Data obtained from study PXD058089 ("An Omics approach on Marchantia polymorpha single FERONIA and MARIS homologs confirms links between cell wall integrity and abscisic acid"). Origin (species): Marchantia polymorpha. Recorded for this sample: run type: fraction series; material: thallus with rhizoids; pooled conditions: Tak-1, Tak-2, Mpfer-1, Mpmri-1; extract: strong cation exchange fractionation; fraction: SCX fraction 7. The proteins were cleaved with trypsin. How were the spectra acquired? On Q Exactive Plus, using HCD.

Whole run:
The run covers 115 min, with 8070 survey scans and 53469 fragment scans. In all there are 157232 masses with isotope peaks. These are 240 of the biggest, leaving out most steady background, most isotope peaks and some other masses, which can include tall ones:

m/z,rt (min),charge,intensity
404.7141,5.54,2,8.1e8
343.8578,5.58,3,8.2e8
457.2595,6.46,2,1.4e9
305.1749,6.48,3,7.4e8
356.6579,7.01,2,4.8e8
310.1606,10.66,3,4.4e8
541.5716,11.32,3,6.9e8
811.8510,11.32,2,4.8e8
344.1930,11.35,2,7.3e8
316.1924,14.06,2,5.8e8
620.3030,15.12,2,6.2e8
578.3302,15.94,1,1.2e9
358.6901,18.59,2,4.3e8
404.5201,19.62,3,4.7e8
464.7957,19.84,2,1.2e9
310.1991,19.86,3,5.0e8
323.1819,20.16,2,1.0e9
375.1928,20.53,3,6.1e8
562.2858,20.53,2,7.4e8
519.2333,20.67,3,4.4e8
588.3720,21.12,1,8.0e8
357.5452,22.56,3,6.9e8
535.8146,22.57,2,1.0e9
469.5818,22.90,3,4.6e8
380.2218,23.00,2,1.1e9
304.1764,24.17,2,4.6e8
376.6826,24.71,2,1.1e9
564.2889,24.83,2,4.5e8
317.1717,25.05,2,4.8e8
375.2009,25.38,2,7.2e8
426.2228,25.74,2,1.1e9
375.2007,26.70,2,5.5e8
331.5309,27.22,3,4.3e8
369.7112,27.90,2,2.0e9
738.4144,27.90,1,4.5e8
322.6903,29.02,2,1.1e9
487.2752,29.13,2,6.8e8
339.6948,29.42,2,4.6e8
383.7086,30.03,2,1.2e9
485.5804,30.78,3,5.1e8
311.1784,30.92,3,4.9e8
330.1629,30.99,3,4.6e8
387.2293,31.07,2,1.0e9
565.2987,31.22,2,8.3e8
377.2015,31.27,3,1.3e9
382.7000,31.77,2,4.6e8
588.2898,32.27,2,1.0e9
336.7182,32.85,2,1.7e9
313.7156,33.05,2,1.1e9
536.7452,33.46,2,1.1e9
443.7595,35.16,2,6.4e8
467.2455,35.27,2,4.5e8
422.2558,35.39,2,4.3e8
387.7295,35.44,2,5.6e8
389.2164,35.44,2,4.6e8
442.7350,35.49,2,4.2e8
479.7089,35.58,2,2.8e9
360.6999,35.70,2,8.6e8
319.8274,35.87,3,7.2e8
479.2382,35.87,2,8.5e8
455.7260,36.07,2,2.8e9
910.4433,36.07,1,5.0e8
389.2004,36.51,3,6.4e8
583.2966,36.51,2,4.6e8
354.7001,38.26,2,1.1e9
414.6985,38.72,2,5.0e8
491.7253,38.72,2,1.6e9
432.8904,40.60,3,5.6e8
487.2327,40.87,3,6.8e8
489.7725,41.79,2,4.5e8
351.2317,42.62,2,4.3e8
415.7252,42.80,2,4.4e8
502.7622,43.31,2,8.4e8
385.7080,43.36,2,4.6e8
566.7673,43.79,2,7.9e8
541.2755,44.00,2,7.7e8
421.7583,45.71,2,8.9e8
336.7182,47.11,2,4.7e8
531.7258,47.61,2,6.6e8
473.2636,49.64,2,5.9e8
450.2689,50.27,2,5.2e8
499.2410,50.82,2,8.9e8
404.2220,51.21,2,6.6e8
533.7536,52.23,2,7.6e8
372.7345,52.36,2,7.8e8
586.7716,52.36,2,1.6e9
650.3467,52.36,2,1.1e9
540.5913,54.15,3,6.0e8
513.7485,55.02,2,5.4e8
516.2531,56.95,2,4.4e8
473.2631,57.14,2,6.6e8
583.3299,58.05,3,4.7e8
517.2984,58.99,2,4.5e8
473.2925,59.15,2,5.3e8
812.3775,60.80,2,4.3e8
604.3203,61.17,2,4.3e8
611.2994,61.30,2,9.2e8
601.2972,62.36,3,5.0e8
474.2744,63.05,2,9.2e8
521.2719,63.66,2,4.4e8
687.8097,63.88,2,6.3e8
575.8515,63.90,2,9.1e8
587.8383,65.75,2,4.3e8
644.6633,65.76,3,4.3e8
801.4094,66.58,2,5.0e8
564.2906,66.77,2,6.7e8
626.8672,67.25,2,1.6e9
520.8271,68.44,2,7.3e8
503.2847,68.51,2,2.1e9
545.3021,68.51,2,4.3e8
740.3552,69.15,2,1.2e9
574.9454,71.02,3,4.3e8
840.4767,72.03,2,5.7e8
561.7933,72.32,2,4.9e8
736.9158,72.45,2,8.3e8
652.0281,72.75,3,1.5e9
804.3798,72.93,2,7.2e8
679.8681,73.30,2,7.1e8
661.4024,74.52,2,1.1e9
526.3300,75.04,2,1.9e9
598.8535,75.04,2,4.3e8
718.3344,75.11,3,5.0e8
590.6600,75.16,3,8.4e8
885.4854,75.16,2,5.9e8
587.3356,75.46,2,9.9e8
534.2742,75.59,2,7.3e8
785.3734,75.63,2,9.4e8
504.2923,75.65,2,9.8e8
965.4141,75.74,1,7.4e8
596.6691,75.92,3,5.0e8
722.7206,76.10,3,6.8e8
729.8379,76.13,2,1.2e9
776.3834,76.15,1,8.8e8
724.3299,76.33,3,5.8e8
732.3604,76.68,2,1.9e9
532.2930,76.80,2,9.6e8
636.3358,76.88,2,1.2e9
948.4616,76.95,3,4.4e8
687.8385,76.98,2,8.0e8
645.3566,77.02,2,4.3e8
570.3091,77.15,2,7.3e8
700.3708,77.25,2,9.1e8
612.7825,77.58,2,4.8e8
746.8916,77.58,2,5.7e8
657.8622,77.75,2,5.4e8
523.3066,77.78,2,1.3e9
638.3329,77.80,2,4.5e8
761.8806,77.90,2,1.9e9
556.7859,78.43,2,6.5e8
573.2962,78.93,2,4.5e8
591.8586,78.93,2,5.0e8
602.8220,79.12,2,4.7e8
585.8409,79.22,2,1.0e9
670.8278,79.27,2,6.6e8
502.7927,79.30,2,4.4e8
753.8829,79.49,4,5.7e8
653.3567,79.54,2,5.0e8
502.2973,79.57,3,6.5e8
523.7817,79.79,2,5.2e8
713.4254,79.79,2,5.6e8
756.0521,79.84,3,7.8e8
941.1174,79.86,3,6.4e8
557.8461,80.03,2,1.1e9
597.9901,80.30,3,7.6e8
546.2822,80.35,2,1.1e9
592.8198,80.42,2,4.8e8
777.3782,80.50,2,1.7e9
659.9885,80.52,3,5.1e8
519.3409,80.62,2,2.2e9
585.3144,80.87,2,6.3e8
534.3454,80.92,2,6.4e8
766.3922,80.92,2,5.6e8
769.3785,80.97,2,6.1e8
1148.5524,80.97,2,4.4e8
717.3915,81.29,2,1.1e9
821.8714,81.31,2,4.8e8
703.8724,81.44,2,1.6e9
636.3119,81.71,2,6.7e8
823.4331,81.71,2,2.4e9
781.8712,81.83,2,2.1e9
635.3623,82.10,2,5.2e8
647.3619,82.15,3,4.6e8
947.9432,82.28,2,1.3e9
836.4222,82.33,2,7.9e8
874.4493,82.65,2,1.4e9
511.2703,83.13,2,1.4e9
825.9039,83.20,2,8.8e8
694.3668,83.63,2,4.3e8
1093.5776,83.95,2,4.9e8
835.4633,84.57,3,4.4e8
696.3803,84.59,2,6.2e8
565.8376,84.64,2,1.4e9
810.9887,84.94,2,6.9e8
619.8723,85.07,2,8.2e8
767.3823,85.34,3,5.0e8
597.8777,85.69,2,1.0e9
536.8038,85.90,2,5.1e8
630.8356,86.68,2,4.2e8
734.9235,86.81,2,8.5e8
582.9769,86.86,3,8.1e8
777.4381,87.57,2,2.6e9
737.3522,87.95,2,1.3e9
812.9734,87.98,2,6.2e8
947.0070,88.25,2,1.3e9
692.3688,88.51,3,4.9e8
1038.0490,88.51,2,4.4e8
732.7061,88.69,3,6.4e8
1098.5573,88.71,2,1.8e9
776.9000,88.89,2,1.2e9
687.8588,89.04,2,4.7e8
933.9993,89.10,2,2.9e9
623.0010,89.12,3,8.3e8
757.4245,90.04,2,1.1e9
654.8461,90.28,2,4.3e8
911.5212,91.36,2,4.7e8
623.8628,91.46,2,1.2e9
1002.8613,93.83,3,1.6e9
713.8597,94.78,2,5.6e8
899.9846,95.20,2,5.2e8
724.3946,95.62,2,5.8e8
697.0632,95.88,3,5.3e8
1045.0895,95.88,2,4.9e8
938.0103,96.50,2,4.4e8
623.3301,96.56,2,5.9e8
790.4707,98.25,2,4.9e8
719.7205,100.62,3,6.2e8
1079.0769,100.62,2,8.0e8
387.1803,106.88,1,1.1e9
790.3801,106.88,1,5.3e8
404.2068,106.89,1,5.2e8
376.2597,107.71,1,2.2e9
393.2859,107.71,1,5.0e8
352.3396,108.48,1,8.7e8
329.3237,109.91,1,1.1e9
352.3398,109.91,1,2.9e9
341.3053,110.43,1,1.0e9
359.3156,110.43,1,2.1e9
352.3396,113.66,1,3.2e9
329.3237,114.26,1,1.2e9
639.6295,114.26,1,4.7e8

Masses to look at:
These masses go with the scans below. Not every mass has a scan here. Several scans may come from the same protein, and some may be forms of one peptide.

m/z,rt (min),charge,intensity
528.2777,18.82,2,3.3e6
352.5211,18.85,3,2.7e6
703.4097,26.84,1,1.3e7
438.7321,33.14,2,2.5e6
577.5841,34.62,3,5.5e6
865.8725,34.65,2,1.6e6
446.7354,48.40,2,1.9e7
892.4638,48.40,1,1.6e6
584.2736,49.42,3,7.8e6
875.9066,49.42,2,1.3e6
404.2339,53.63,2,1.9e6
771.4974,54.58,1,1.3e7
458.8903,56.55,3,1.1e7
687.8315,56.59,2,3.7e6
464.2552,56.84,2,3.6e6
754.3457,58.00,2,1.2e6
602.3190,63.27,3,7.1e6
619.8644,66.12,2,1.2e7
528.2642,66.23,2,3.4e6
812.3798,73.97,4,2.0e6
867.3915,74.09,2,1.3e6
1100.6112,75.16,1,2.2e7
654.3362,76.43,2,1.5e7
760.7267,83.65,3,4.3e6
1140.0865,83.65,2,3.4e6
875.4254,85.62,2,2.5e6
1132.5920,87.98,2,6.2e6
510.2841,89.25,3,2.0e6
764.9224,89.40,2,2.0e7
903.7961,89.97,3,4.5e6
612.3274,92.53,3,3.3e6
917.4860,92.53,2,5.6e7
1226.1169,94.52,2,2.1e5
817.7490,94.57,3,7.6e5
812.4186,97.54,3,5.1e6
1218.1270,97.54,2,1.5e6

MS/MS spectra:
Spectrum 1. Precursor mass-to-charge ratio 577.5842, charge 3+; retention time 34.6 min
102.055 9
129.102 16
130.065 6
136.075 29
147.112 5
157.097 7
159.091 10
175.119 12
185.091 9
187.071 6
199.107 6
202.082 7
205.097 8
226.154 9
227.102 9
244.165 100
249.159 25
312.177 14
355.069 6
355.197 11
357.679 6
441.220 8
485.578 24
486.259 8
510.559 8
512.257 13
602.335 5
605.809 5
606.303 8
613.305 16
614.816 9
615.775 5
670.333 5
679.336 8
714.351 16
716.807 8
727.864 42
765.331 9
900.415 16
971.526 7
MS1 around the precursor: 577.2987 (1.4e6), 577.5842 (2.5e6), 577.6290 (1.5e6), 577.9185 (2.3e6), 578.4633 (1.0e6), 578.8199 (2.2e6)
Peak identities: 102.06 is imm E; 159.09 is imm W; 175.12 is y1; 202.08 is b3; 312.18 is y2; 357.68 is y6 2+; 441.22 is y3; 510.56 is y14 3+; 512.26 is y4; 613.31 is y5; 615.78 is y11 2+; 714.35 is y6; 716.81 is y13 2+; 765.33 is y14 2+; 900.42 is y8
Proposed peptides:
1. GGSPSDSGWGETTAEHR (confident)
From: Oxidoreductase (Mp_4g17890, A0AAF6BB03)

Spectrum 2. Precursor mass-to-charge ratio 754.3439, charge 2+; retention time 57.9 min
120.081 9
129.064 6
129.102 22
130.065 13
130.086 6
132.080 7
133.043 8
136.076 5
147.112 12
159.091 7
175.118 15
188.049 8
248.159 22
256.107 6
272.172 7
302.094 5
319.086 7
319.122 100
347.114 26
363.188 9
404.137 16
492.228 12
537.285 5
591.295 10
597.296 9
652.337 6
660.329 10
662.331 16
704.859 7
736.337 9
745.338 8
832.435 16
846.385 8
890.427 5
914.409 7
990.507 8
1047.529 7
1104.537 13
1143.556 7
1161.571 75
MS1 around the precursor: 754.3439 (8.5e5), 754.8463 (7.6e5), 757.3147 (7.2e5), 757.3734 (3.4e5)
Peak identities: 129.10 is y1-H2O; 130.09 is y1-NH3; 133.04 is a1; 147.11 is y1; 159.09 is imm W; 248.16 is y2; 319.12 is a2; 347.11 is b2; 363.19 is y3; 404.14 is b3; 492.23 is y4; 591.30 is y5; 662.33 is y6; 745.34 is parent-H2O 2+; 832.44 is y8; 990.51 is y10; 1047.53 is y11; 1104.54 is y12; 1143.56 is y13-H2O; 1161.57 is y13
Proposed peptides:
1. C[+57.0215]WGGGGTGLAVEDTK (confident)
From: MI domain-containing protein (AXG93_4343s1630, A0A176VVE9)

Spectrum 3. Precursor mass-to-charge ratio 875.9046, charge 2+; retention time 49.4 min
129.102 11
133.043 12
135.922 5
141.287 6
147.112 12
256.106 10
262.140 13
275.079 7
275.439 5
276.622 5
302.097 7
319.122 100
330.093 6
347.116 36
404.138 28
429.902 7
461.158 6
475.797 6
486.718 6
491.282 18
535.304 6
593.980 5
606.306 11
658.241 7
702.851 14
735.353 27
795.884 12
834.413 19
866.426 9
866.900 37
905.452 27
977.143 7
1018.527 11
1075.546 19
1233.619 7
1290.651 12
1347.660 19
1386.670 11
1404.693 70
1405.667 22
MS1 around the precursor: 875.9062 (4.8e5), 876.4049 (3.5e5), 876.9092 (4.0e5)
Compared with scan 2, the neutral mass is about 243.12 Da heavier. Shared peaks include that scan's b2, b3 and y1. Moved by the same mass: that scan's y2 to 491.28 (y4 here), y3 to 606.31 (y5 here), y4 to 735.35 (y6 here), y5 to 834.41 (y7 here), y6 to 905.45 (y8 here).
Peak identities: 129.10 is y1-H2O; 133.04 is a1; 147.11 is y1; 262.14 is y2; 319.12 is a2; 347.12 is b2; 404.14 is b3; 461.16 is b4; 491.28 is y4; 606.31 is y5; 658.24 is b7-H2O; 702.85 is y15 2+; 735.35 is y6; 795.88 is y16 2+; 834.41 is y7; 866.90 is parent-H2O 2+; 905.45 is y8; 1018.53 is y9; 1075.55 is y10; 1233.62 is y12; 1290.65 is y13; 1347.66 is y14; 1386.67 is y15-H2O; 1404.69 is y15
Proposed peptides:
1. C[+57.0215]WGGGGTGLAVEDTKDK (confident)
From: MI domain-containing protein (AXG93_4343s1630, A0A176VVE9)

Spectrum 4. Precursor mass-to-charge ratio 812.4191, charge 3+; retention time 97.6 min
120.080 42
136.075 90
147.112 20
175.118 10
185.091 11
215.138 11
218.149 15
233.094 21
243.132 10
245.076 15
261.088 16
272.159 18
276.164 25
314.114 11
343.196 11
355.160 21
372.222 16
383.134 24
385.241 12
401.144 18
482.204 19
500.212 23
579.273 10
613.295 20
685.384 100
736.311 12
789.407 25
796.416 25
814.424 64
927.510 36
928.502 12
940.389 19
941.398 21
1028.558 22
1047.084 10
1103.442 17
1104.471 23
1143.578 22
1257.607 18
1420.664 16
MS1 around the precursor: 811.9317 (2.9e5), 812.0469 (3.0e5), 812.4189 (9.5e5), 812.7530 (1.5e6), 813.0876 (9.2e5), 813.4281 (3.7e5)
Peak identities: 136.08 is imm Y; 147.11 is y1; 215.14 is TI internal; 218.15 is y2; 233.09 is a2; 243.13 is IE internal; 261.09 is b2; 272.16 is ISA internal; 314.11 is b3-H2O; 343.20 is y6 2+; 355.16 is PEQ internal; 385.24 is LISA internal; 401.14 is b4-H2O; 500.21 is b5-H2O; 613.30 is b6-H2O; 685.38 is y6; 796.42 is y7-H2O; 814.42 is y7; 927.51 is y8; 1028.56 is y9; 1143.58 is y10
Proposed peptides:
1. EMASVLISALYNDTIEPEQLAK (fairly confident)
From: MI domain-containing protein (AXG93_4343s1630, A0A176VVE9)

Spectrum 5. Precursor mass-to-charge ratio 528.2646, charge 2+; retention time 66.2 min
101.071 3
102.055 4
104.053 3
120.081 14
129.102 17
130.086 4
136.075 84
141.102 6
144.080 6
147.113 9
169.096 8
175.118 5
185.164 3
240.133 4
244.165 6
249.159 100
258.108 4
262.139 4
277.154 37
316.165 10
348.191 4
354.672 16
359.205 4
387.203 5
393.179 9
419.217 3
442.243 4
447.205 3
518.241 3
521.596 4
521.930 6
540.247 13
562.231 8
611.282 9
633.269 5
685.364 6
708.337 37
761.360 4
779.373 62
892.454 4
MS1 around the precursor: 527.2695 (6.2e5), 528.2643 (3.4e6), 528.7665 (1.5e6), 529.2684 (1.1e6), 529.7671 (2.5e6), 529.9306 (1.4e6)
Peak identities: none
Proposed peptides: unknown

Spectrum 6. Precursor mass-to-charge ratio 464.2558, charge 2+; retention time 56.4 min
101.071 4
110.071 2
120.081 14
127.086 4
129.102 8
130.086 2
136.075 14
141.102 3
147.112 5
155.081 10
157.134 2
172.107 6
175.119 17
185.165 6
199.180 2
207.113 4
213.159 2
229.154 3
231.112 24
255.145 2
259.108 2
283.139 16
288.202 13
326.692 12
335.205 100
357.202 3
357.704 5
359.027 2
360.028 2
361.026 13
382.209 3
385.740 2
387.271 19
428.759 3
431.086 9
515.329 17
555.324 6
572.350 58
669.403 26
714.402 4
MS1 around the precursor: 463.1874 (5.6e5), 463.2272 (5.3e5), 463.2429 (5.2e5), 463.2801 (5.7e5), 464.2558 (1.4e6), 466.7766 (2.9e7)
Peak identities: none
Proposed peptides: unassigned

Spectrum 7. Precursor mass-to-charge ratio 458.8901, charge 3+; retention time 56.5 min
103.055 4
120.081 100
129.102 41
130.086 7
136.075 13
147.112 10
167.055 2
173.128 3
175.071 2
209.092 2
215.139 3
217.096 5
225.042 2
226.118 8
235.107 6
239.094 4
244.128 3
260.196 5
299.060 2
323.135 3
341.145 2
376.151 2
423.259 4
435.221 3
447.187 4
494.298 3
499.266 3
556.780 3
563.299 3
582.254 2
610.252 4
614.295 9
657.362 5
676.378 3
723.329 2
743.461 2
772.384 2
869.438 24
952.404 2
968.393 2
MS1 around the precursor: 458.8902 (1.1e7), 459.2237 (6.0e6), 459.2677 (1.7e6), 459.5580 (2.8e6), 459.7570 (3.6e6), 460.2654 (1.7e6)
Peak identities: 120.08 is imm F; 129.10 is y1-H2O; 130.09 is y1-NH3; 136.08 is imm Y; 147.11 is y1; 235.11 is a2; 244.13 is DK internal; 260.20 is y2; 376.15 is PDY internal; 423.26 is y3; 435.22 is y7 2+; 447.19 is PDYA internal; 494.30 is y4; 499.27 is y8 2+; 556.78 is y9 2+; 610.25 is PDYAY internal; 614.30 is y10 2+; 657.36 is y5; 723.33 is PDYAYL internal; 772.38 is y6; 869.44 is y7; 952.40 is b8
Proposed peptides:
1. FDDKPDYAYLK (confident)
From: non-specific serine/threonine protein kinase (Mp_6g17600, A0AAF6BT41)

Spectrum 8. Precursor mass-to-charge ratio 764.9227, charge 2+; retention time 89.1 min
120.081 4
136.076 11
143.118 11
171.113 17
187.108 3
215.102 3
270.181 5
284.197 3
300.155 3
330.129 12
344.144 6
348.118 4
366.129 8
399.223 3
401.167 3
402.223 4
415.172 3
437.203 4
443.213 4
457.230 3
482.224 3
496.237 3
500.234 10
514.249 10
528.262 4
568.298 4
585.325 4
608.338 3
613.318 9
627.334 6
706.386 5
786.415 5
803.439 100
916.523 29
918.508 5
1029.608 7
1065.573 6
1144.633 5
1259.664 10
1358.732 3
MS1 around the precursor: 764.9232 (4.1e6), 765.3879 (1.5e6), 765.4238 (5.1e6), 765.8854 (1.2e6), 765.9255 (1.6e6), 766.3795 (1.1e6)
Peak identities: 120.08 is imm F; 143.12 is a2; 171.11 is b2; 187.11 is VD-CO internal; 215.10 is VD internal; 270.18 is b3; 330.13 is VDD internal; 344.14 is DDI internal; 402.22 is y7 2+; 443.21 is VDDI internal; 457.23 is DDIL internal; 482.22 is b5-H2O; 500.23 is b5; 585.33 is a6; 613.32 is b6; 706.39 is y6; 786.42 is y7-NH3; 803.44 is y7; 916.52 is y8; 1029.61 is y9; 1144.63 is y10; 1259.66 is y11; 1358.73 is y12
Proposed peptides:
1. AVVDDILPPSFLSR (confident)
From: MI domain-containing protein (AXG93_4343s1630, A0A176VVE9)

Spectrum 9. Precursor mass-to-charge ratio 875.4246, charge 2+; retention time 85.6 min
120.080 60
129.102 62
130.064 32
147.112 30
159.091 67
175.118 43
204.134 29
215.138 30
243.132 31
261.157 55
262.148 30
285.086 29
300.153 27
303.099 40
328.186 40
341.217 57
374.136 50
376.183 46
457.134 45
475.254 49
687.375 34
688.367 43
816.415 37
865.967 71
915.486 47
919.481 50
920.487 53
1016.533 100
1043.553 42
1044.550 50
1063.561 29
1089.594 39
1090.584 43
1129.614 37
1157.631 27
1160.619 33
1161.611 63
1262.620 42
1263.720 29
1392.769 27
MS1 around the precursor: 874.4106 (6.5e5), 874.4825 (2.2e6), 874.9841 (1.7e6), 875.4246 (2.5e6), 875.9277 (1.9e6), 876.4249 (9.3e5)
Peak identities: 120.08 is imm F; 129.10 is y1-H2O; 147.11 is y1; 159.09 is imm W; 261.16 is y2; 376.18 is y3; 475.25 is y4; 688.37 is y6; 816.42 is y7; 915.49 is y8; 1016.53 is y9; 1129.61 is y10
Proposed peptides:
1. WDGDFLTVQNVVDNK (confident)
From: Oxidoreductase (Mp_4g17890, A0AAF6BB03)

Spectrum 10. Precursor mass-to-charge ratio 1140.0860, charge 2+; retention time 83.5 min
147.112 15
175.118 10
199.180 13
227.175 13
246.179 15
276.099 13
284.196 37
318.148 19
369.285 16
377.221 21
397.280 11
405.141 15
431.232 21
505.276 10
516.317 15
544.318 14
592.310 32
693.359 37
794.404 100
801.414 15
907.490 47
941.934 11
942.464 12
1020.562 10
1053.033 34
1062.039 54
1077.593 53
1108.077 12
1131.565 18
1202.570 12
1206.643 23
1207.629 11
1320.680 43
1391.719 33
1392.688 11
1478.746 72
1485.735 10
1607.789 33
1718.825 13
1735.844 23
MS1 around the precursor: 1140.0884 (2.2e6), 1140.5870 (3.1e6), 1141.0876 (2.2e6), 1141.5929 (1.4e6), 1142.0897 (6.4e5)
Peak identities: 147.11 is y1; 199.18 is a2; 227.18 is b2; 246.18 is y2; 276.10 is M[+15.9949]Q internal; 284.20 is b3; 318.15 is GLM[+15.9949] internal; 369.29 is a4; 377.22 is y3; 397.28 is b4; 405.14 is M[+15.9949]QE internal; 431.23 is LGLM[+15.9949] internal; 505.28 is y4; 516.32 is a5; 544.32 is b5; 592.31 is y5; 693.36 is y6; 794.40 is y7; 801.41 is b7; 907.49 is y8; 941.93 is y17 2+; 942.46 is b9-NH3; 1020.56 is y9; 1077.59 is y10; 1108.08 is parent-CH4SO 2+; 1131.57 is parent-NH3 2+; 1202.57 is b11; 1206.64 is y11; 1320.68 is y12; 1391.72 is y13; 1478.75 is y14; 1607.79 is y15; 1718.83 is y16-NH3; 1735.84 is y16
Proposed peptides:
1. LLGLM[+15.9949]QESANEGLITTSQMVK (confident)
From: MI domain-containing protein (AXG93_4343s1630, A0A176VVE9)

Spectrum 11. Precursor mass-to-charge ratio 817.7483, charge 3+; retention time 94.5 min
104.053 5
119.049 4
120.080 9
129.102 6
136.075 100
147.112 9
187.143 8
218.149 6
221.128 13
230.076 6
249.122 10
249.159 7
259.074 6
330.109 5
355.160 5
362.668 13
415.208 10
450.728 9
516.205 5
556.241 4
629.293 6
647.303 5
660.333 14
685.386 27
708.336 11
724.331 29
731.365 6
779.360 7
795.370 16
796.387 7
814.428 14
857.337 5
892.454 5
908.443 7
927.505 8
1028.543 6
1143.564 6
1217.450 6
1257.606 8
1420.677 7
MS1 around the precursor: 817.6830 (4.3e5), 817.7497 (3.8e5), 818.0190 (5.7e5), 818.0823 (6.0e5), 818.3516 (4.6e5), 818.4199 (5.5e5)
Against scan 4, this peptide measures about 15.99 Da heavier. Shared peaks include that scan's y1, y2, y6, y7, y8, y9 and y10.
Peak identities: 104.05 is imm M; 129.10 is y1-H2O; 136.08 is imm Y; 147.11 is y1; 218.15 is y2; 230.08 is ND internal; 259.07 is b2-H2O; 330.11 is b3-H2O; 355.16 is PEQ internal; 516.21 is b5-H2O; 629.29 is b6-H2O; 647.30 is b6; 685.39 is y6; 814.43 is y7; 927.51 is y8; 1028.54 is y9; 1143.56 is y10; 1257.61 is y11; 1420.68 is y12
Proposed peptides:
1. EM[+15.9949]ASVLISALYNDTIEPEQLAK (fairly confident)
From: MI domain-containing protein (AXG93_4343s1630, A0A176VVE9)
Another precursor seems to contribute: TFTFDNMMNDYYIAPAFM[+15.9949]DK/3 at m/z 817.68, with 249.12 is b2; 556.24 is y4; 724.33 is y6; 795.37 is y7; 1217.45 is b10

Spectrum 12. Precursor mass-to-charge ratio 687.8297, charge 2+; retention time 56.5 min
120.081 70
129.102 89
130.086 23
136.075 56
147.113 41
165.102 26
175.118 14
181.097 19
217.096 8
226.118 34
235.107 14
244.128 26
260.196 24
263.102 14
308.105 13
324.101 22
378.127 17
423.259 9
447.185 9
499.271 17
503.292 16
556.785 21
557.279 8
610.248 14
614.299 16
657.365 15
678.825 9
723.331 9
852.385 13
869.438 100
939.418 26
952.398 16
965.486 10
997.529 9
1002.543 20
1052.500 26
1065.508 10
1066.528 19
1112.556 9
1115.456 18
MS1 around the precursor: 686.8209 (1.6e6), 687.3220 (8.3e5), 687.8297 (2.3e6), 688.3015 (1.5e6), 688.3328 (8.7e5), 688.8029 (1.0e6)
The same neutral mass as scan 7, at another charge and at about the same time. Recurring here: that scan's y1, y2, y3, y5, y7, y8 2+, y9 2+ and y10 2+.
Peak identities: 120.08 is imm F; 129.10 is y1-H2O; 130.09 is y1-NH3; 136.08 is imm Y; 147.11 is y1; 235.11 is a2; 244.13 is DK internal; 260.20 is y2; 263.10 is b2; 378.13 is b3; 423.26 is y3; 447.19 is PDYA internal; 499.27 is y8 2+; 556.79 is y9 2+; 610.25 is PDYAY internal; 614.30 is y10 2+; 657.37 is y5; 678.83 is parent-H2O 2+; 723.33 is PDYAYL internal; 869.44 is y7; 952.40 is b8; 997.53 is y8; 1112.56 is y9; 1115.46 is b9
Proposed peptides:
1. FDDKPDYAYLK (confident)
From: non-specific serine/threonine protein kinase (Mp_6g17600, A0AAF6BT41)

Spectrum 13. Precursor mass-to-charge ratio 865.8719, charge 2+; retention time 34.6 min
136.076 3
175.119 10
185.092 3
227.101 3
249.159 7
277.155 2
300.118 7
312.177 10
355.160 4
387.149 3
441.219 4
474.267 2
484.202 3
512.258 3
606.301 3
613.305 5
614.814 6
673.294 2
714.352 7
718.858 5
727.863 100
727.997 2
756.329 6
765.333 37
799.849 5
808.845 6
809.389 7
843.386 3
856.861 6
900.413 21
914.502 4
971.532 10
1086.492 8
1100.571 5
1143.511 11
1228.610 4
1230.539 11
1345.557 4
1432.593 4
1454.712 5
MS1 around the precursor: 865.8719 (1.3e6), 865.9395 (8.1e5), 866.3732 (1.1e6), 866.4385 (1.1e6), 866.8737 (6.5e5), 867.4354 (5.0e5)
The same neutral mass as scan 1, at another charge and at about the same time. Shared peaks include that scan's y1, y2, y3, y4, y5, y6, y8 and y14 2+.
Peak identities: 175.12 is y1; 185.09 is SP internal; 300.12 is PSD internal; 312.18 is y2; 387.15 is SPSD internal; 441.22 is y3; 512.26 is y4; 613.31 is y5; 673.29 is y12 2+; 714.35 is y6; 756.33 is y14-H2O 2+; 765.33 is y14 2+; 799.85 is y15-H2O 2+; 808.85 is y15 2+; 843.39 is y7; 856.86 is parent-H2O 2+; 900.41 is y8; 1086.49 is y9; 1143.51 is y10; 1230.54 is y11; 1345.56 is y12; 1432.59 is y13
Proposed peptides:
1. GGSPSDSGWGETTAEHR (confident)
From: Oxidoreductase (Mp_4g17890, A0AAF6BB03)
Another precursor seems to contribute: LYPEQEGPSKQEAVR/2 at m/z 865.94, with 277.16 is b2; 474.27 is y4; 914.50 is y8; 1100.57 is y10; 1454.71 is y13

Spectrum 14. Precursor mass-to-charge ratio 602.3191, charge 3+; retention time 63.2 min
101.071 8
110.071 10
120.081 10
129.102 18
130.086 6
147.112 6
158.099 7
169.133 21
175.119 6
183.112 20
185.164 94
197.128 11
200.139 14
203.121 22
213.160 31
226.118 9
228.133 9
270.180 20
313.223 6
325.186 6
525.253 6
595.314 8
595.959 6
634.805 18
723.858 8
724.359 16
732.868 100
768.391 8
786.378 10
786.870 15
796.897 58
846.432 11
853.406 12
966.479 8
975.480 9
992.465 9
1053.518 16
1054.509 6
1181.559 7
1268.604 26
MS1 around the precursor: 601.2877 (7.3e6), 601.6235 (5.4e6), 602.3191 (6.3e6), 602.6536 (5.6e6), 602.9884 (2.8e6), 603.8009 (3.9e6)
Peak identities: 101.07 is imm Q; 129.10 is y1-H2O; 130.09 is y1-NH3; 147.11 is y1; 169.13 is PV-CO internal; 185.16 is a2; 197.13 is PV internal; 213.16 is b2; 226.12 is GAP internal; 228.13 is VGA internal; 270.18 is b3; 325.19 is VGAP internal; 595.31 is y4; 634.81 is y10 2+; 723.86 is y12-H2O 2+; 724.36 is y5; 732.87 is y12 2+; 768.39 is y13 2+; 796.90 is y14 2+; 846.43 is y15 2+; 853.41 is y6; 966.48 is y7; 1053.52 is y8; 1181.56 is y9; 1268.60 is y10
Proposed peptides:
1. LVGAPVSQSLEEYREK (confident)
From: MI domain-containing protein (AXG93_4343s1630, A0A176VVE9)

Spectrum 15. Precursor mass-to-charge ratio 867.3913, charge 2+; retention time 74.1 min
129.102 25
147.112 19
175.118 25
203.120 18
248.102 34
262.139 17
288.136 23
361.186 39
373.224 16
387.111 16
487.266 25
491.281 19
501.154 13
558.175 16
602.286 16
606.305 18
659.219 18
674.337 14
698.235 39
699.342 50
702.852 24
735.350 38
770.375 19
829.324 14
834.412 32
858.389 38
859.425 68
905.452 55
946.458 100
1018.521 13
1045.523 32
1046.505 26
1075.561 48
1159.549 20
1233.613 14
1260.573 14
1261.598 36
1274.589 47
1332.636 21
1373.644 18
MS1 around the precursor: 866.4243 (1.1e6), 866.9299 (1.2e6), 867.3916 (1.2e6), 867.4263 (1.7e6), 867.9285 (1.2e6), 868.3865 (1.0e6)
Against scan 3, this peptide measures about 17.03 Da lighter. Recurring here: that scan's y4, y5, y6, y7, y8, y10, y12 and y15 2+. Moved by the same mass: that scan's b3 to 387.11.
Peak identities: 129.10 is y1-H2O; 147.11 is y1; 262.14 is y2; 387.11 is b3; 491.28 is y4; 501.15 is b5; 558.18 is b6; 606.31 is y5; 659.22 is b7; 674.34 is y14 2+; 698.24 is b8-H2O; 702.85 is y15 2+; 735.35 is y6; 829.32 is b9; 834.41 is y7; 858.39 is parent-H2O 2+; 905.45 is y8; 1075.56 is y10; 1233.61 is y12
Proposed peptides:
1. C[+39.9949]WGGGGTGLAVEDTKDK (leaning)
From: MI domain-containing protein (AXG93_4343s1630, A0A176VVE9), if the peptide is right

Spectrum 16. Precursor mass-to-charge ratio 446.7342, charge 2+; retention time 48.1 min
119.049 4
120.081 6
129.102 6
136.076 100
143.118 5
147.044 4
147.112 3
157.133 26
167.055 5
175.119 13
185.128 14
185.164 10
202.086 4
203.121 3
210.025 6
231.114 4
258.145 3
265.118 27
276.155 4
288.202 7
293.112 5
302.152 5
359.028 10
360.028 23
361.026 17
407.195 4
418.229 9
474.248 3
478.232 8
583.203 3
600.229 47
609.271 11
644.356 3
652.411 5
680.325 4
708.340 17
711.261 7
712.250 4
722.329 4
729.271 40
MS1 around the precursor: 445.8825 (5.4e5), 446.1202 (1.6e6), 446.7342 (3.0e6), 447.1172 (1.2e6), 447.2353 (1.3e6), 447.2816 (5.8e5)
Peak identities: 129.10 is y1-H2O; 147.11 is y1; 157.13 is a2; 185.13 is b2; 258.15 is y2-H2O; 276.16 is y2; 407.20 is y3; 478.23 is y4; 609.27 is y5; 708.34 is y6
Proposed peptides:
1. ALVMAMEK (confident)
From: MI domain-containing protein (AXG93_4343s1630, A0A176VVE9)

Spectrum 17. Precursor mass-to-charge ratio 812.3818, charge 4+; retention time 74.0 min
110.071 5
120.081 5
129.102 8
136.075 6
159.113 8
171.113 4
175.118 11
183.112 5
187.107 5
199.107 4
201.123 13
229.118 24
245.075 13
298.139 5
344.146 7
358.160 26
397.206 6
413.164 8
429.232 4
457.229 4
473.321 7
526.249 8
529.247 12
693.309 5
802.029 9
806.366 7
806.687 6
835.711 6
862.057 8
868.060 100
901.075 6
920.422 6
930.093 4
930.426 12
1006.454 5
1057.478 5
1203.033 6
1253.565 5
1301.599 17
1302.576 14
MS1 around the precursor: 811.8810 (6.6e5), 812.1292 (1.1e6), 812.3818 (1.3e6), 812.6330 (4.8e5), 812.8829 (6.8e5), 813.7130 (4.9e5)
Peak identities: 110.07 is imm H; 136.08 is imm Y; 159.11 is VS-CO internal; 171.11 is LG internal; 175.12 is y1; 187.11 is VS internal; 199.11 is PT internal; 201.12 is a2; 229.12 is b2; 245.08 is DE internal; 344.15 is DEV internal; 358.16 is b3; 429.23 is a4; 457.23 is b4; 473.32 is y4; 526.25 is b5-H2O; 529.25 is y9 2+; 693.31 is y13 2+; 802.03 is y22 3+; 835.71 is y23 3+; 868.06 is y24 3+; 901.08 is y25 3+; 920.42 is y8; 930.09 is y26 3+; 930.43 is b17 2+; 1006.45 is y18 2+; 1057.48 is y9; 1253.57 is y11-H2O; 1301.60 is y24 2+
Proposed peptides:
1. IDEVSVPTGGYDHNYVLGGVDHGDC[+57.0215]DGLKR with an M+2 precursor (fairly confident)
From: Aldose 1-epimerase (AXG93_1921s1100, A0A176WMQ1)

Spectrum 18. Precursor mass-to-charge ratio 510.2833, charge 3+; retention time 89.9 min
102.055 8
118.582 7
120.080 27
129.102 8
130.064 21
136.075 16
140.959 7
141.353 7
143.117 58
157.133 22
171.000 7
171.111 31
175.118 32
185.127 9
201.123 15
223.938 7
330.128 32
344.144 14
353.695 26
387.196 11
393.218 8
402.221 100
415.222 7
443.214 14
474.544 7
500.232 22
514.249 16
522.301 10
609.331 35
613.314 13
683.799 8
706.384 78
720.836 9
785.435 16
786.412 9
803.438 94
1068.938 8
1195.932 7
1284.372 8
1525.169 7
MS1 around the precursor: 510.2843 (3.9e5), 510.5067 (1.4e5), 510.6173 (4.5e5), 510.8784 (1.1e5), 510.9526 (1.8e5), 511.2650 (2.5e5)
The same neutral mass as scan 8, at another charge. Shared peaks include scan 8's b2, b5, b6, y6, y7 and y7 2+.
Peak identities: 120.08 is imm F; 143.12 is a2; 171.11 is b2; 175.12 is y1; 201.12 is LS internal; 330.13 is VDD internal; 344.14 is DDI internal; 353.70 is y6 2+; 393.22 is y7-H2O 2+; 402.22 is y7 2+; 443.21 is VDDI internal; 500.23 is b5; 522.30 is y4; 609.33 is y5; 613.31 is b6; 706.38 is y6; 786.41 is y7-NH3; 803.44 is y7
Proposed peptides:
1. AVVDDILPPSFLSR (confident)
From: MI domain-containing protein (AXG93_4343s1630, A0A176VVE9)

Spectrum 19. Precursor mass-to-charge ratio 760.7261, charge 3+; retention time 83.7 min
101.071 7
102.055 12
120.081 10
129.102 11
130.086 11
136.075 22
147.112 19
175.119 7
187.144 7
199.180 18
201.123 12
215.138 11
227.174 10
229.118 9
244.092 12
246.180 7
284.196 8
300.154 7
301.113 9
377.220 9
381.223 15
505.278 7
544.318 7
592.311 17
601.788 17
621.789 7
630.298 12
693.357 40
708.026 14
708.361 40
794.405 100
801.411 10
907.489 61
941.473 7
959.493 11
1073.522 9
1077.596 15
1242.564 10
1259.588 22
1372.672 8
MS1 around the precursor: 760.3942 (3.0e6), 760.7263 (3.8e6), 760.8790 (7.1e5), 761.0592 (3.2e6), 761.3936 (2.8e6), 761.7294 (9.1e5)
Peak identities: 101.07 is imm Q; 102.06 is imm E; 129.10 is y1-H2O; 130.09 is y1-NH3; 147.11 is y1; 187.14 is IT-CO internal; 199.18 is a2; 215.14 is IT internal; 227.17 is b2; 244.09 is NE internal; 246.18 is y2; 284.20 is b3; 300.15 is EGL internal; 301.11 is NEG internal; 377.22 is y3; 505.28 is y4; 544.32 is b5; 592.31 is y5; 693.36 is y6; 794.41 is y7; 801.41 is b7; 907.49 is y8; 941.47 is b9-H2O; 1073.52 is b10; 1077.60 is y10; 1242.56 is b12-NH3; 1259.59 is b12; 1372.67 is b13
Proposed peptides:
1. LLGLM[+15.9949]QESANEGLITTSQMVK with an M+1 precursor (confident)
From: MI domain-containing protein (AXG93_4343s1630, A0A176VVE9)

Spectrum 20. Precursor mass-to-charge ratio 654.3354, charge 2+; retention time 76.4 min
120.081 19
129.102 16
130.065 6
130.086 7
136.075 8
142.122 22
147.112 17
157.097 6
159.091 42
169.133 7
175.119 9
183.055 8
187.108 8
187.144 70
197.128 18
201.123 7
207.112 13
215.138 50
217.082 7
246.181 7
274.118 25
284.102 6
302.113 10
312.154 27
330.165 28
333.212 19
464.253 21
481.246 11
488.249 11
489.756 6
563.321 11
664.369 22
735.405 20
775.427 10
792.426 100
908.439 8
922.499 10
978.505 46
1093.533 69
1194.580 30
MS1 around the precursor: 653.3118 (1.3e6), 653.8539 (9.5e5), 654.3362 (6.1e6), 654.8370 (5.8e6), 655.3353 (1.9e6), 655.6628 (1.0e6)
Peak identities: 129.10 is y1-H2O; 130.09 is y1-NH3; 147.11 is y1; 159.09 is imm W; 187.11 is SV internal; 187.14 is a2; 197.13 is b2-H2O; 201.12 is TV internal; 215.14 is b2; 217.08 is TD internal; 246.18 is y2; 274.12 is DW-CO internal; 302.11 is DW internal; 312.15 is b3-H2O; 330.17 is b3; 333.21 is y3; 464.25 is y4; 481.25 is y9-NH3 2+; 489.76 is y9 2+; 563.32 is y5; 664.37 is y6; 735.41 is y7; 792.43 is y8; 978.51 is y9; 1093.53 is y10; 1194.58 is y11
Proposed peptides:
1. ITDWGATVMSVK (confident)
From: Aldose 1-epimerase (AXG93_1921s1100, A0A176WMQ1)

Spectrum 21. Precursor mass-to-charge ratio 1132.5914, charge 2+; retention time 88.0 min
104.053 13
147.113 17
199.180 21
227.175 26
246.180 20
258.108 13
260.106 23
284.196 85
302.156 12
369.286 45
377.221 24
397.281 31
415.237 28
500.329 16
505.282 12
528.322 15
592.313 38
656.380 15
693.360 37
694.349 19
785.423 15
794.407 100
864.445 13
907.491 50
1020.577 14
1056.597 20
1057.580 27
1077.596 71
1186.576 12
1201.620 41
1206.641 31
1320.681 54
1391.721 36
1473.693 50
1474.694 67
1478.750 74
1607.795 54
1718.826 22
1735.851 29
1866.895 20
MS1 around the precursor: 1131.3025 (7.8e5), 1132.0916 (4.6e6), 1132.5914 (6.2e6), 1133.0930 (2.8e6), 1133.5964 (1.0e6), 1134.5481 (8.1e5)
Peak identities: 104.05 is imm M; 147.11 is y1; 199.18 is a2; 227.18 is b2; 246.18 is y2; 258.11 is QE internal; 260.11 is MQ internal; 284.20 is b3; 302.16 is GLM internal; 369.29 is a4; 377.22 is y3; 397.28 is b4; 415.24 is LGLM internal; 500.33 is a5; 505.28 is y4; 528.32 is b5; 592.31 is y5; 656.38 is b6; 693.36 is y6; 785.42 is b7; 794.41 is y7; 907.49 is y8; 1020.58 is y9; 1077.60 is y10; 1186.58 is b11; 1206.64 is y11; 1320.68 is y12; 1391.72 is y13; 1478.75 is y14; 1607.80 is y15; 1718.83 is y16-NH3; 1735.85 is y16; 1866.90 is y17
Proposed peptides:
1. LLGLMQESANEGLITTSQMVK with an M+1 precursor (confident)
From: MI domain-containing protein (AXG93_4343s1630, A0A176VVE9)

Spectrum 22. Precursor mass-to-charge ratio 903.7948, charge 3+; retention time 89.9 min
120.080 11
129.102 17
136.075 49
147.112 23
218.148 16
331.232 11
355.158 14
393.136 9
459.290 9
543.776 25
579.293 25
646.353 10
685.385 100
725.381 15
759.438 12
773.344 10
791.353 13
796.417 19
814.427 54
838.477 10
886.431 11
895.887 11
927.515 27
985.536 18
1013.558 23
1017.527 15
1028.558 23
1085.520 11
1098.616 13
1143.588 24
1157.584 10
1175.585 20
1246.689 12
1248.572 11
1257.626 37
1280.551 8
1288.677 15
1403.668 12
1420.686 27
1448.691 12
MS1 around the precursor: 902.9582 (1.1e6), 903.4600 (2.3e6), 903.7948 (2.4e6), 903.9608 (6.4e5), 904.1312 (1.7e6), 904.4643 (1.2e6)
Peak identities: 129.10 is y1-H2O; 136.08 is imm Y; 147.11 is y1; 218.15 is y2; 331.23 is y3; 355.16 is PEQ internal; 393.14 is YND internal; 459.29 is y4; 543.78 is b10-H2O 2+; 579.29 is b11-H2O 2+; 685.39 is y6; 773.34 is b7-H2O; 791.35 is b7; 796.42 is y7-H2O; 814.43 is y7; 886.43 is b8-H2O; 927.52 is y8; 1017.53 is b9; 1028.56 is y9; 1143.59 is y10; 1157.58 is b11-H2O; 1175.59 is b11; 1257.63 is y11; 1288.68 is b12; 1403.67 is y12-NH3; 1420.69 is y12
Proposed peptides:
1. EKEM[+15.9949]ASVLISALYNDTIEPEQLAK with an M+1 precursor (confident)
From: MI domain-containing protein (AXG93_4343s1630, A0A176VVE9)

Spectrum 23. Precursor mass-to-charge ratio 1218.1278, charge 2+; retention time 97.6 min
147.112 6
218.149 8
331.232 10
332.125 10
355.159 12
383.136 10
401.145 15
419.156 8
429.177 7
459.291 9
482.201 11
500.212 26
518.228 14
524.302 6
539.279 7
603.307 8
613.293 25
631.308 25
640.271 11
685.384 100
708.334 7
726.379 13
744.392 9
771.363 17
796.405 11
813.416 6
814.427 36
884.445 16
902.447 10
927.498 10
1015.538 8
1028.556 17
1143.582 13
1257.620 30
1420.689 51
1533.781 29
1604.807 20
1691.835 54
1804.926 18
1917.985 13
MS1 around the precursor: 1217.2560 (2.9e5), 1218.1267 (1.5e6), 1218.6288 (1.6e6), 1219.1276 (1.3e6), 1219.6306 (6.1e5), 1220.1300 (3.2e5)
The same neutral mass as scan 4, in a different charge state and at about the same time. Recurring here: that scan's y1, y2, y6, y7, y8, y9 and y10.
Peak identities: 147.11 is y1; 218.15 is y2; 331.23 is y3; 332.13 is b3; 355.16 is PEQ internal; 401.15 is b4-H2O; 419.16 is b4; 459.29 is y4; 500.21 is b5-H2O; 518.23 is b5; 539.28 is PEQLA internal; 613.29 is b6-H2O; 631.31 is b6; 685.38 is y6; 726.38 is b7-H2O; 744.39 is b7; 813.42 is b8-H2O; 814.43 is y7; 884.45 is b9-H2O; 927.50 is y8; 1015.54 is b10; 1028.56 is y9; 1143.58 is y10; 1257.62 is y11; 1420.69 is y12; 1533.78 is y13; 1604.81 is y14; 1691.84 is y15; 1804.93 is y16; 1917.99 is y17
Proposed peptides:
1. EMASVLISALYNDTIEPEQLAK (confident)
From: MI domain-containing protein (AXG93_4343s1630, A0A176VVE9)

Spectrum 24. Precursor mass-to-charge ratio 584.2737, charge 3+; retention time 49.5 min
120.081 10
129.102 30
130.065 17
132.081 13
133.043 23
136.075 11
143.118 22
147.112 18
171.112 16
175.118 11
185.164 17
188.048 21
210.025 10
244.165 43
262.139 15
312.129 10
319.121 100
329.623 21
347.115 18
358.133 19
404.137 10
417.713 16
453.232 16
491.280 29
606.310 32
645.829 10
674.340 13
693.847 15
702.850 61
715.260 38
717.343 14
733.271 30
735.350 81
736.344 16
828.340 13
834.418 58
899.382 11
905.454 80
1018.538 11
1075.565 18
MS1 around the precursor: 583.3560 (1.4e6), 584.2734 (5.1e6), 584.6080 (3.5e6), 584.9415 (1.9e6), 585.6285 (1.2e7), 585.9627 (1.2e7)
The same neutral mass as scan 3, in a different charge state and at about the same time. Shared peaks include scan 3's y4, y5, y6, y7, y8, y9, y10 and y15 2+.
Peak identities: 129.10 is y1-H2O; 133.04 is a1; 143.12 is GL-CO internal; 147.11 is y1; 171.11 is GL internal; 262.14 is y2; 319.12 is a2; 347.12 is b2; 404.14 is b3; 417.71 is y7 2+; 453.23 is y8 2+; 491.28 is y4; 606.31 is y5; 645.83 is y13 2+; 674.34 is y14 2+; 693.85 is y15-H2O 2+; 702.85 is y15 2+; 715.26 is b8-H2O; 717.34 is y6-H2O; 733.27 is b8; 735.35 is y6; 828.34 is b9-H2O; 834.42 is y7; 899.38 is b10-H2O; 905.45 is y8; 1018.54 is y9; 1075.57 is y10
Proposed peptides:
1. C[+57.0215]WGGGGTGLAVEDTKDK (confident)
From: MI domain-containing protein (AXG93_4343s1630, A0A176VVE9)

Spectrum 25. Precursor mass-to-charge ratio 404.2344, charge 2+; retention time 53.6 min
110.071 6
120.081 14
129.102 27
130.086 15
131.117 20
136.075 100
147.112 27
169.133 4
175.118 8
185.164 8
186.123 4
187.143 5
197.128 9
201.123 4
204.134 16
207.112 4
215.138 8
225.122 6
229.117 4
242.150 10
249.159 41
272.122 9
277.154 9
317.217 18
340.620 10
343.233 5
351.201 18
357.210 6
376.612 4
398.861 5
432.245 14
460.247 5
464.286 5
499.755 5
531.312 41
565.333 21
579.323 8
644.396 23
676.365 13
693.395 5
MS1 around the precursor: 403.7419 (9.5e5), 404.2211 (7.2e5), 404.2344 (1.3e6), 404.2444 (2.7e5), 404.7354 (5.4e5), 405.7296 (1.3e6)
Peak identities: 129.10 is y1-H2O; 130.09 is y1-NH3; 136.08 is imm Y; 147.11 is y1; 249.16 is a2; 272.12 is VDG internal; 277.15 is b2; 317.22 is y3; 432.25 is y4; 531.31 is y5; 644.40 is y6
Proposed peptides:
1. YLVDGLK (confident)
From: Phosphatidylinositol N-acetylglucosaminyltransferase subunit H conserved domain-containing protein (AXG93_590s1080, A0A176VWI9)

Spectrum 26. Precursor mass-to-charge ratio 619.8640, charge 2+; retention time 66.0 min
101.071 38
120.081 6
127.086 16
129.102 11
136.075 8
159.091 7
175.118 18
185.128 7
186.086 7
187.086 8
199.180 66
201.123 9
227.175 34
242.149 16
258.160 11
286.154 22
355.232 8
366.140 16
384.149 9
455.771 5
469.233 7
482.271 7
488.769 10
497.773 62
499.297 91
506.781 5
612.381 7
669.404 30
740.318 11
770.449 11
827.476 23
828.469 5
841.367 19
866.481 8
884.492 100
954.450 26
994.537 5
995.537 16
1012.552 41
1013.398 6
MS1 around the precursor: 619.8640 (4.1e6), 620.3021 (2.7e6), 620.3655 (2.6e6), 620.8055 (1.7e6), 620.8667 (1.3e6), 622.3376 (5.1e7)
Peak identities: 101.07 is imm Q; 175.12 is y1; 186.09 is QG internal; 199.18 is a2; 227.18 is b2; 242.15 is LQ internal; 355.23 is b3; 482.27 is y4-NH3; 497.77 is y10-H2O 2+; 499.30 is y4; 506.78 is y10 2+; 612.38 is y5; 669.40 is y6; 770.45 is y7; 827.48 is y8; 866.48 is y9-H2O; 884.49 is y9; 994.54 is y10-H2O; 1012.55 is y10
Proposed peptides:
1. ILQGGTGIPNIR (confident)
From: non-specific serine/threonine protein kinase (Mp_6g17600, A0AAF6BT41)

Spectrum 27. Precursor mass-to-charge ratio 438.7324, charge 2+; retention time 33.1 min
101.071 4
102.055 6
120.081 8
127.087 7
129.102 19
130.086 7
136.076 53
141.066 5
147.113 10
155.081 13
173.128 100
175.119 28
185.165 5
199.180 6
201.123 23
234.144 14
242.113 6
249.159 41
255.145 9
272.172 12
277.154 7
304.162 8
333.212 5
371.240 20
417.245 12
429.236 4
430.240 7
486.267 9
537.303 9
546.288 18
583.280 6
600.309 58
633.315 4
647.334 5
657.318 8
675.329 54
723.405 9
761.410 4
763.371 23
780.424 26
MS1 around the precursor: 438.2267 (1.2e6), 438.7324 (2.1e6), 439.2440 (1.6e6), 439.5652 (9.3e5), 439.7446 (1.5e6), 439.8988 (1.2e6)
Peak identities: 136.08 is imm Y; 175.12 is y1; 249.16 is a2; 255.15 is y2-NH3; 272.17 is y2; 277.15 is b2; 371.24 is y3; 486.27 is y4; 583.28 is y5-NH3; 600.31 is y5; 763.37 is y6
Proposed peptides:
1. LYNDVPR (confident)
From: Phosphatidylinositol N-acetylglucosaminyltransferase subunit H conserved domain-containing protein (AXG93_590s1080, A0A176VWI9)

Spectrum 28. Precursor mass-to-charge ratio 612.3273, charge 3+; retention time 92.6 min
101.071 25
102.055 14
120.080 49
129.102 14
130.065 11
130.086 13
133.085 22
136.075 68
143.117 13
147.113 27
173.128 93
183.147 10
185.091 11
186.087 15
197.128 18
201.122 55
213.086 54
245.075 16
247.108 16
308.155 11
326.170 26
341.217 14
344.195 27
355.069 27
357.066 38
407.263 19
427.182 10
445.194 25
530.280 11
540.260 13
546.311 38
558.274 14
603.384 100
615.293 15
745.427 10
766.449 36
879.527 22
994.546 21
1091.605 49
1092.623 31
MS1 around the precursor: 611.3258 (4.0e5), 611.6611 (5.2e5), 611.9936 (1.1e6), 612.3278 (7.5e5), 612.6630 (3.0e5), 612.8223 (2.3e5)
Peak identities: 101.07 is imm Q; 102.06 is imm E; 120.08 is imm F; 129.10 is y1-H2O; 130.09 is y1-NH3; 136.08 is imm Y; 147.11 is y1; 173.13 is a2; 185.09 is PD-CO internal; 186.09 is GQ internal; 197.13 is PV internal; 201.12 is b2; 213.09 is PD internal; 245.08 is ED internal; 326.17 is PDL internal; 344.20 is PVF internal; 407.26 is y3; 427.18 is b4-H2O; 445.19 is b4; 530.28 is a5; 540.26 is b5-H2O; 546.31 is y9 2+; 558.27 is b5; 603.38 is y5; 615.29 is b6; 766.45 is y6; 879.53 is y7; 994.55 is y8; 1091.61 is y9
Proposed peptides:
1. SLEDLGQPDLYPVFLK with an M+1 precursor (confident)
From: MI domain-containing protein (AXG93_4343s1630, A0A176VVE9)

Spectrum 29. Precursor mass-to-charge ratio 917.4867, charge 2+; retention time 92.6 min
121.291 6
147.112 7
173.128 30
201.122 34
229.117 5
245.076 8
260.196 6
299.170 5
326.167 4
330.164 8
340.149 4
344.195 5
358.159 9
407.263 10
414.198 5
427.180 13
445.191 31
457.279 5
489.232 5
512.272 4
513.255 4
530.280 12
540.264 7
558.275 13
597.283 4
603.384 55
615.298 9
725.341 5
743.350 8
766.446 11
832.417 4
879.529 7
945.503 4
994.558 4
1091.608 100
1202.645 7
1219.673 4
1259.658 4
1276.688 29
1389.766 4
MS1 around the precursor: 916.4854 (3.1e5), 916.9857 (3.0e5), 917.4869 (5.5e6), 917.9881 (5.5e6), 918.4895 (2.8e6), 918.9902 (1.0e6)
Peak identities: 147.11 is y1; 173.13 is a2; 201.12 is b2; 229.12 is DL internal; 245.08 is ED internal; 260.20 is y2; 299.17 is LGQ internal; 326.17 is PDL internal; 330.16 is b3; 340.15 is LED-H2O internal; 344.20 is PVF internal; 358.16 is LED internal; 407.26 is y3; 414.20 is DLGQ internal; 427.18 is b4-H2O; 445.19 is b4; 457.28 is PVFL internal; 489.23 is PDLY internal; 530.28 is a5; 540.26 is b5-H2O; 558.28 is b5; 597.28 is b6-H2O; 603.38 is y5; 615.30 is b6; 725.34 is b7-H2O; 743.35 is b7; 766.45 is y6; 879.53 is y7; 994.56 is y8; 1091.61 is y9; 1202.65 is y10-NH3; 1219.67 is y10; 1259.66 is y11-NH3; 1276.69 is y11; 1389.77 is y12
Proposed peptides:
1. SLEDLGQPDLYPVFLK (confident)
From: MI domain-containing protein (AXG93_4343s1630, A0A176VVE9)

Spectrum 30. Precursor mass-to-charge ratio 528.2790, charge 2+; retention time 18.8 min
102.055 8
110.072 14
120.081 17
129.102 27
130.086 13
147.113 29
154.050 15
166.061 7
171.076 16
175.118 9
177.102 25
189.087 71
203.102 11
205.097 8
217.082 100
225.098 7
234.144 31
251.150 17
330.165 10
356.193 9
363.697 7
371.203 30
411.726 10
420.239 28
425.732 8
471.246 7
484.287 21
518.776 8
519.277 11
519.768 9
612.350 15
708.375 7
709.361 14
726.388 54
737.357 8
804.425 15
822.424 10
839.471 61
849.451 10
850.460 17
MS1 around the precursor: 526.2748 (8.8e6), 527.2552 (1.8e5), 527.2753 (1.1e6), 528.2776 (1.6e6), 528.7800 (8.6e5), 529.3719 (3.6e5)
Peak identities: 102.06 is imm E; 110.07 is imm H; 129.10 is y1-H2O; 130.09 is y1-NH3; 147.11 is y1; 189.09 is a2; 217.08 is b2; 225.10 is HS internal; 234.14 is y2; 251.15 is LH internal; 330.17 is b3; 356.19 is LNQ internal; 363.70 is y6 2+; 371.20 is y3; 411.73 is y7-NH3 2+; 420.24 is y7 2+; 484.29 is y4; 519.28 is parent-H2O 2+; 519.77 is parent-NH3 2+; 612.35 is y5; 708.38 is y6-H2O; 709.36 is y6-NH3; 726.39 is y6; 839.47 is y7
Proposed peptides:
1. SELNQLHSK (confident)
From: Prefoldin subunit 2 (AXG93_2153s1030, A0A176WHI8)

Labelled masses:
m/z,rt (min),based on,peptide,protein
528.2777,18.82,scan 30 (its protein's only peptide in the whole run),SELNQLHSK,Prefoldin subunit 2 (A0A176WHI8) (rests on one peptide)
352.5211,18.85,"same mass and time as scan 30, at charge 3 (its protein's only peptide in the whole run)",SELNQLHSK,Prefoldin subunit 2 (A0A176WHI8) (rests on one peptide)
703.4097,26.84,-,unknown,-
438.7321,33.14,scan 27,LYNDVPR,Phosphatidylinositol N-acetylglucosaminyltransferase subunit H conserved domain-containing protein (A0A176VWI9)
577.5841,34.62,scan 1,GGSPSDSGWGETTAEHR,Oxidoreductase (A0AAF6BB03)
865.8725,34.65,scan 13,GGSPSDSGWGETTAEHR,Oxidoreductase (A0AAF6BB03)
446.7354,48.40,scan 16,ALVMAMEK,MI domain-containing protein (A0A176VVE9)
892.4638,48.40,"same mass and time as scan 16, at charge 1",ALVMAMEK,MI domain-containing protein (A0A176VVE9)
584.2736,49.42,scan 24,C[+57.0215]WGGGGTGLAVEDTKDK,MI domain-containing protein (A0A176VVE9)
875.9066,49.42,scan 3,C[+57.0215]WGGGGTGLAVEDTKDK,MI domain-containing protein (A0A176VVE9)
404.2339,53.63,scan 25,YLVDGLK,Phosphatidylinositol N-acetylglucosaminyltransferase subunit H conserved domain-containing protein (A0A176VWI9)
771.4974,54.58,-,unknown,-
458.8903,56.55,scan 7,FDDKPDYAYLK,non-specific serine/threonine protein kinase (A0AAF6BT41)
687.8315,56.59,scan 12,FDDKPDYAYLK,non-specific serine/threonine protein kinase (A0AAF6BT41)
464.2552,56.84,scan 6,unknown,-
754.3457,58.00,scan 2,C[+57.0215]WGGGGTGLAVEDTK,MI domain-containing protein (A0A176VVE9)
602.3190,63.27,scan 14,LVGAPVSQSLEEYREK,MI domain-containing protein (A0A176VVE9)
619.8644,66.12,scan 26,ILQGGTGIPNIR,non-specific serine/threonine protein kinase (A0AAF6BT41)
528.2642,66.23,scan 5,unknown,-
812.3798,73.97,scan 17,IDEVSVPTGGYDHNYVLGGVDHGDC[+57.0215]DGLKR with an M+2 precursor,Aldose 1-epimerase (A0A176WMQ1)
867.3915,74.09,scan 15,C[+39.9949]WGGGGTGLAVEDTKDK (uncertain),"MI domain-containing protein (A0A176VVE9), if the peptide is right"
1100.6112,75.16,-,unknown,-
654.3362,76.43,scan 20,ITDWGATVMSVK,Aldose 1-epimerase (A0A176WMQ1)
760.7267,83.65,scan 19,LLGLM[+15.9949]QESANEGLITTSQMVK with an M+1 precursor,MI domain-containing protein (A0A176VVE9)
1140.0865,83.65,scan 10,LLGLM[+15.9949]QESANEGLITTSQMVK,MI domain-containing protein (A0A176VVE9)
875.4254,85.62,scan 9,WDGDFLTVQNVVDNK,Oxidoreductase (A0AAF6BB03)
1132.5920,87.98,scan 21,LLGLMQESANEGLITTSQMVK with an M+1 precursor,MI domain-containing protein (A0A176VVE9)
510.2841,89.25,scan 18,AVVDDILPPSFLSR,MI domain-containing protein (A0A176VVE9)
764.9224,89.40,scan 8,AVVDDILPPSFLSR,MI domain-containing protein (A0A176VVE9)
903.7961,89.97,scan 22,EKEM[+15.9949]ASVLISALYNDTIEPEQLAK with an M+1 precursor,MI domain-containing protein (A0A176VVE9)
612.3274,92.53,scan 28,SLEDLGQPDLYPVFLK with an M+1 precursor,MI domain-containing protein (A0A176VVE9)
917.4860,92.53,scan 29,SLEDLGQPDLYPVFLK,MI domain-containing protein (A0A176VVE9)
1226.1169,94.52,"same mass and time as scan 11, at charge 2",EM[+15.9949]ASVLISALYNDTIEPEQLAK,MI domain-containing protein (A0A176VVE9)
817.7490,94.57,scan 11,EM[+15.9949]ASVLISALYNDTIEPEQLAK,MI domain-containing protein (A0A176VVE9)
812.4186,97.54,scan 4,EMASVLISALYNDTIEPEQLAK,MI domain-containing protein (A0A176VVE9)
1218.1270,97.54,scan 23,EMASVLISALYNDTIEPEQLAK,MI domain-containing protein (A0A176VVE9)

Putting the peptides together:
- Scans 1, 9 and 13: 2 peptides of Oxidoreductase (Mp_4g17890, A0AAF6BB03). These scans cover residues 126-140 and 264-280 of its 351 residues.
- Scans 2, 3, 4, 8, 10, 11, 14, 16, 18, 19, 21, 22, 23, 24, 28 and 29: 9 peptides of MI domain-containing protein (AXG93_4343s1630, A0A176VVE9). These scans cover residues 110-125, 173-196, 226-239, 444-459, 572-588, 625-632 and 637-657 of its 711 residues. Scan 15 may belong here too.
- Scans 7, 12 and 26: 2 peptides of non-specific serine/threonine protein kinase (Mp_6g17600, A0AAF6BT41). These scans cover residues 58-69 and 260-270 of its 478 residues.
- Scans 17 and 20: 2 peptides of Aldose 1-epimerase (AXG93_1921s1100, A0A176WMQ1). These scans cover residues 234-245 and 443-472 of its 556 residues.
- Scans 25 and 27: 2 peptides of Phosphatidylinositol N-acetylglucosaminyltransferase subunit H conserved domain-containing protein (AXG93_590s1080, A0A176VWI9). These scans cover residues 470-476 and 708-714 of its 783 residues.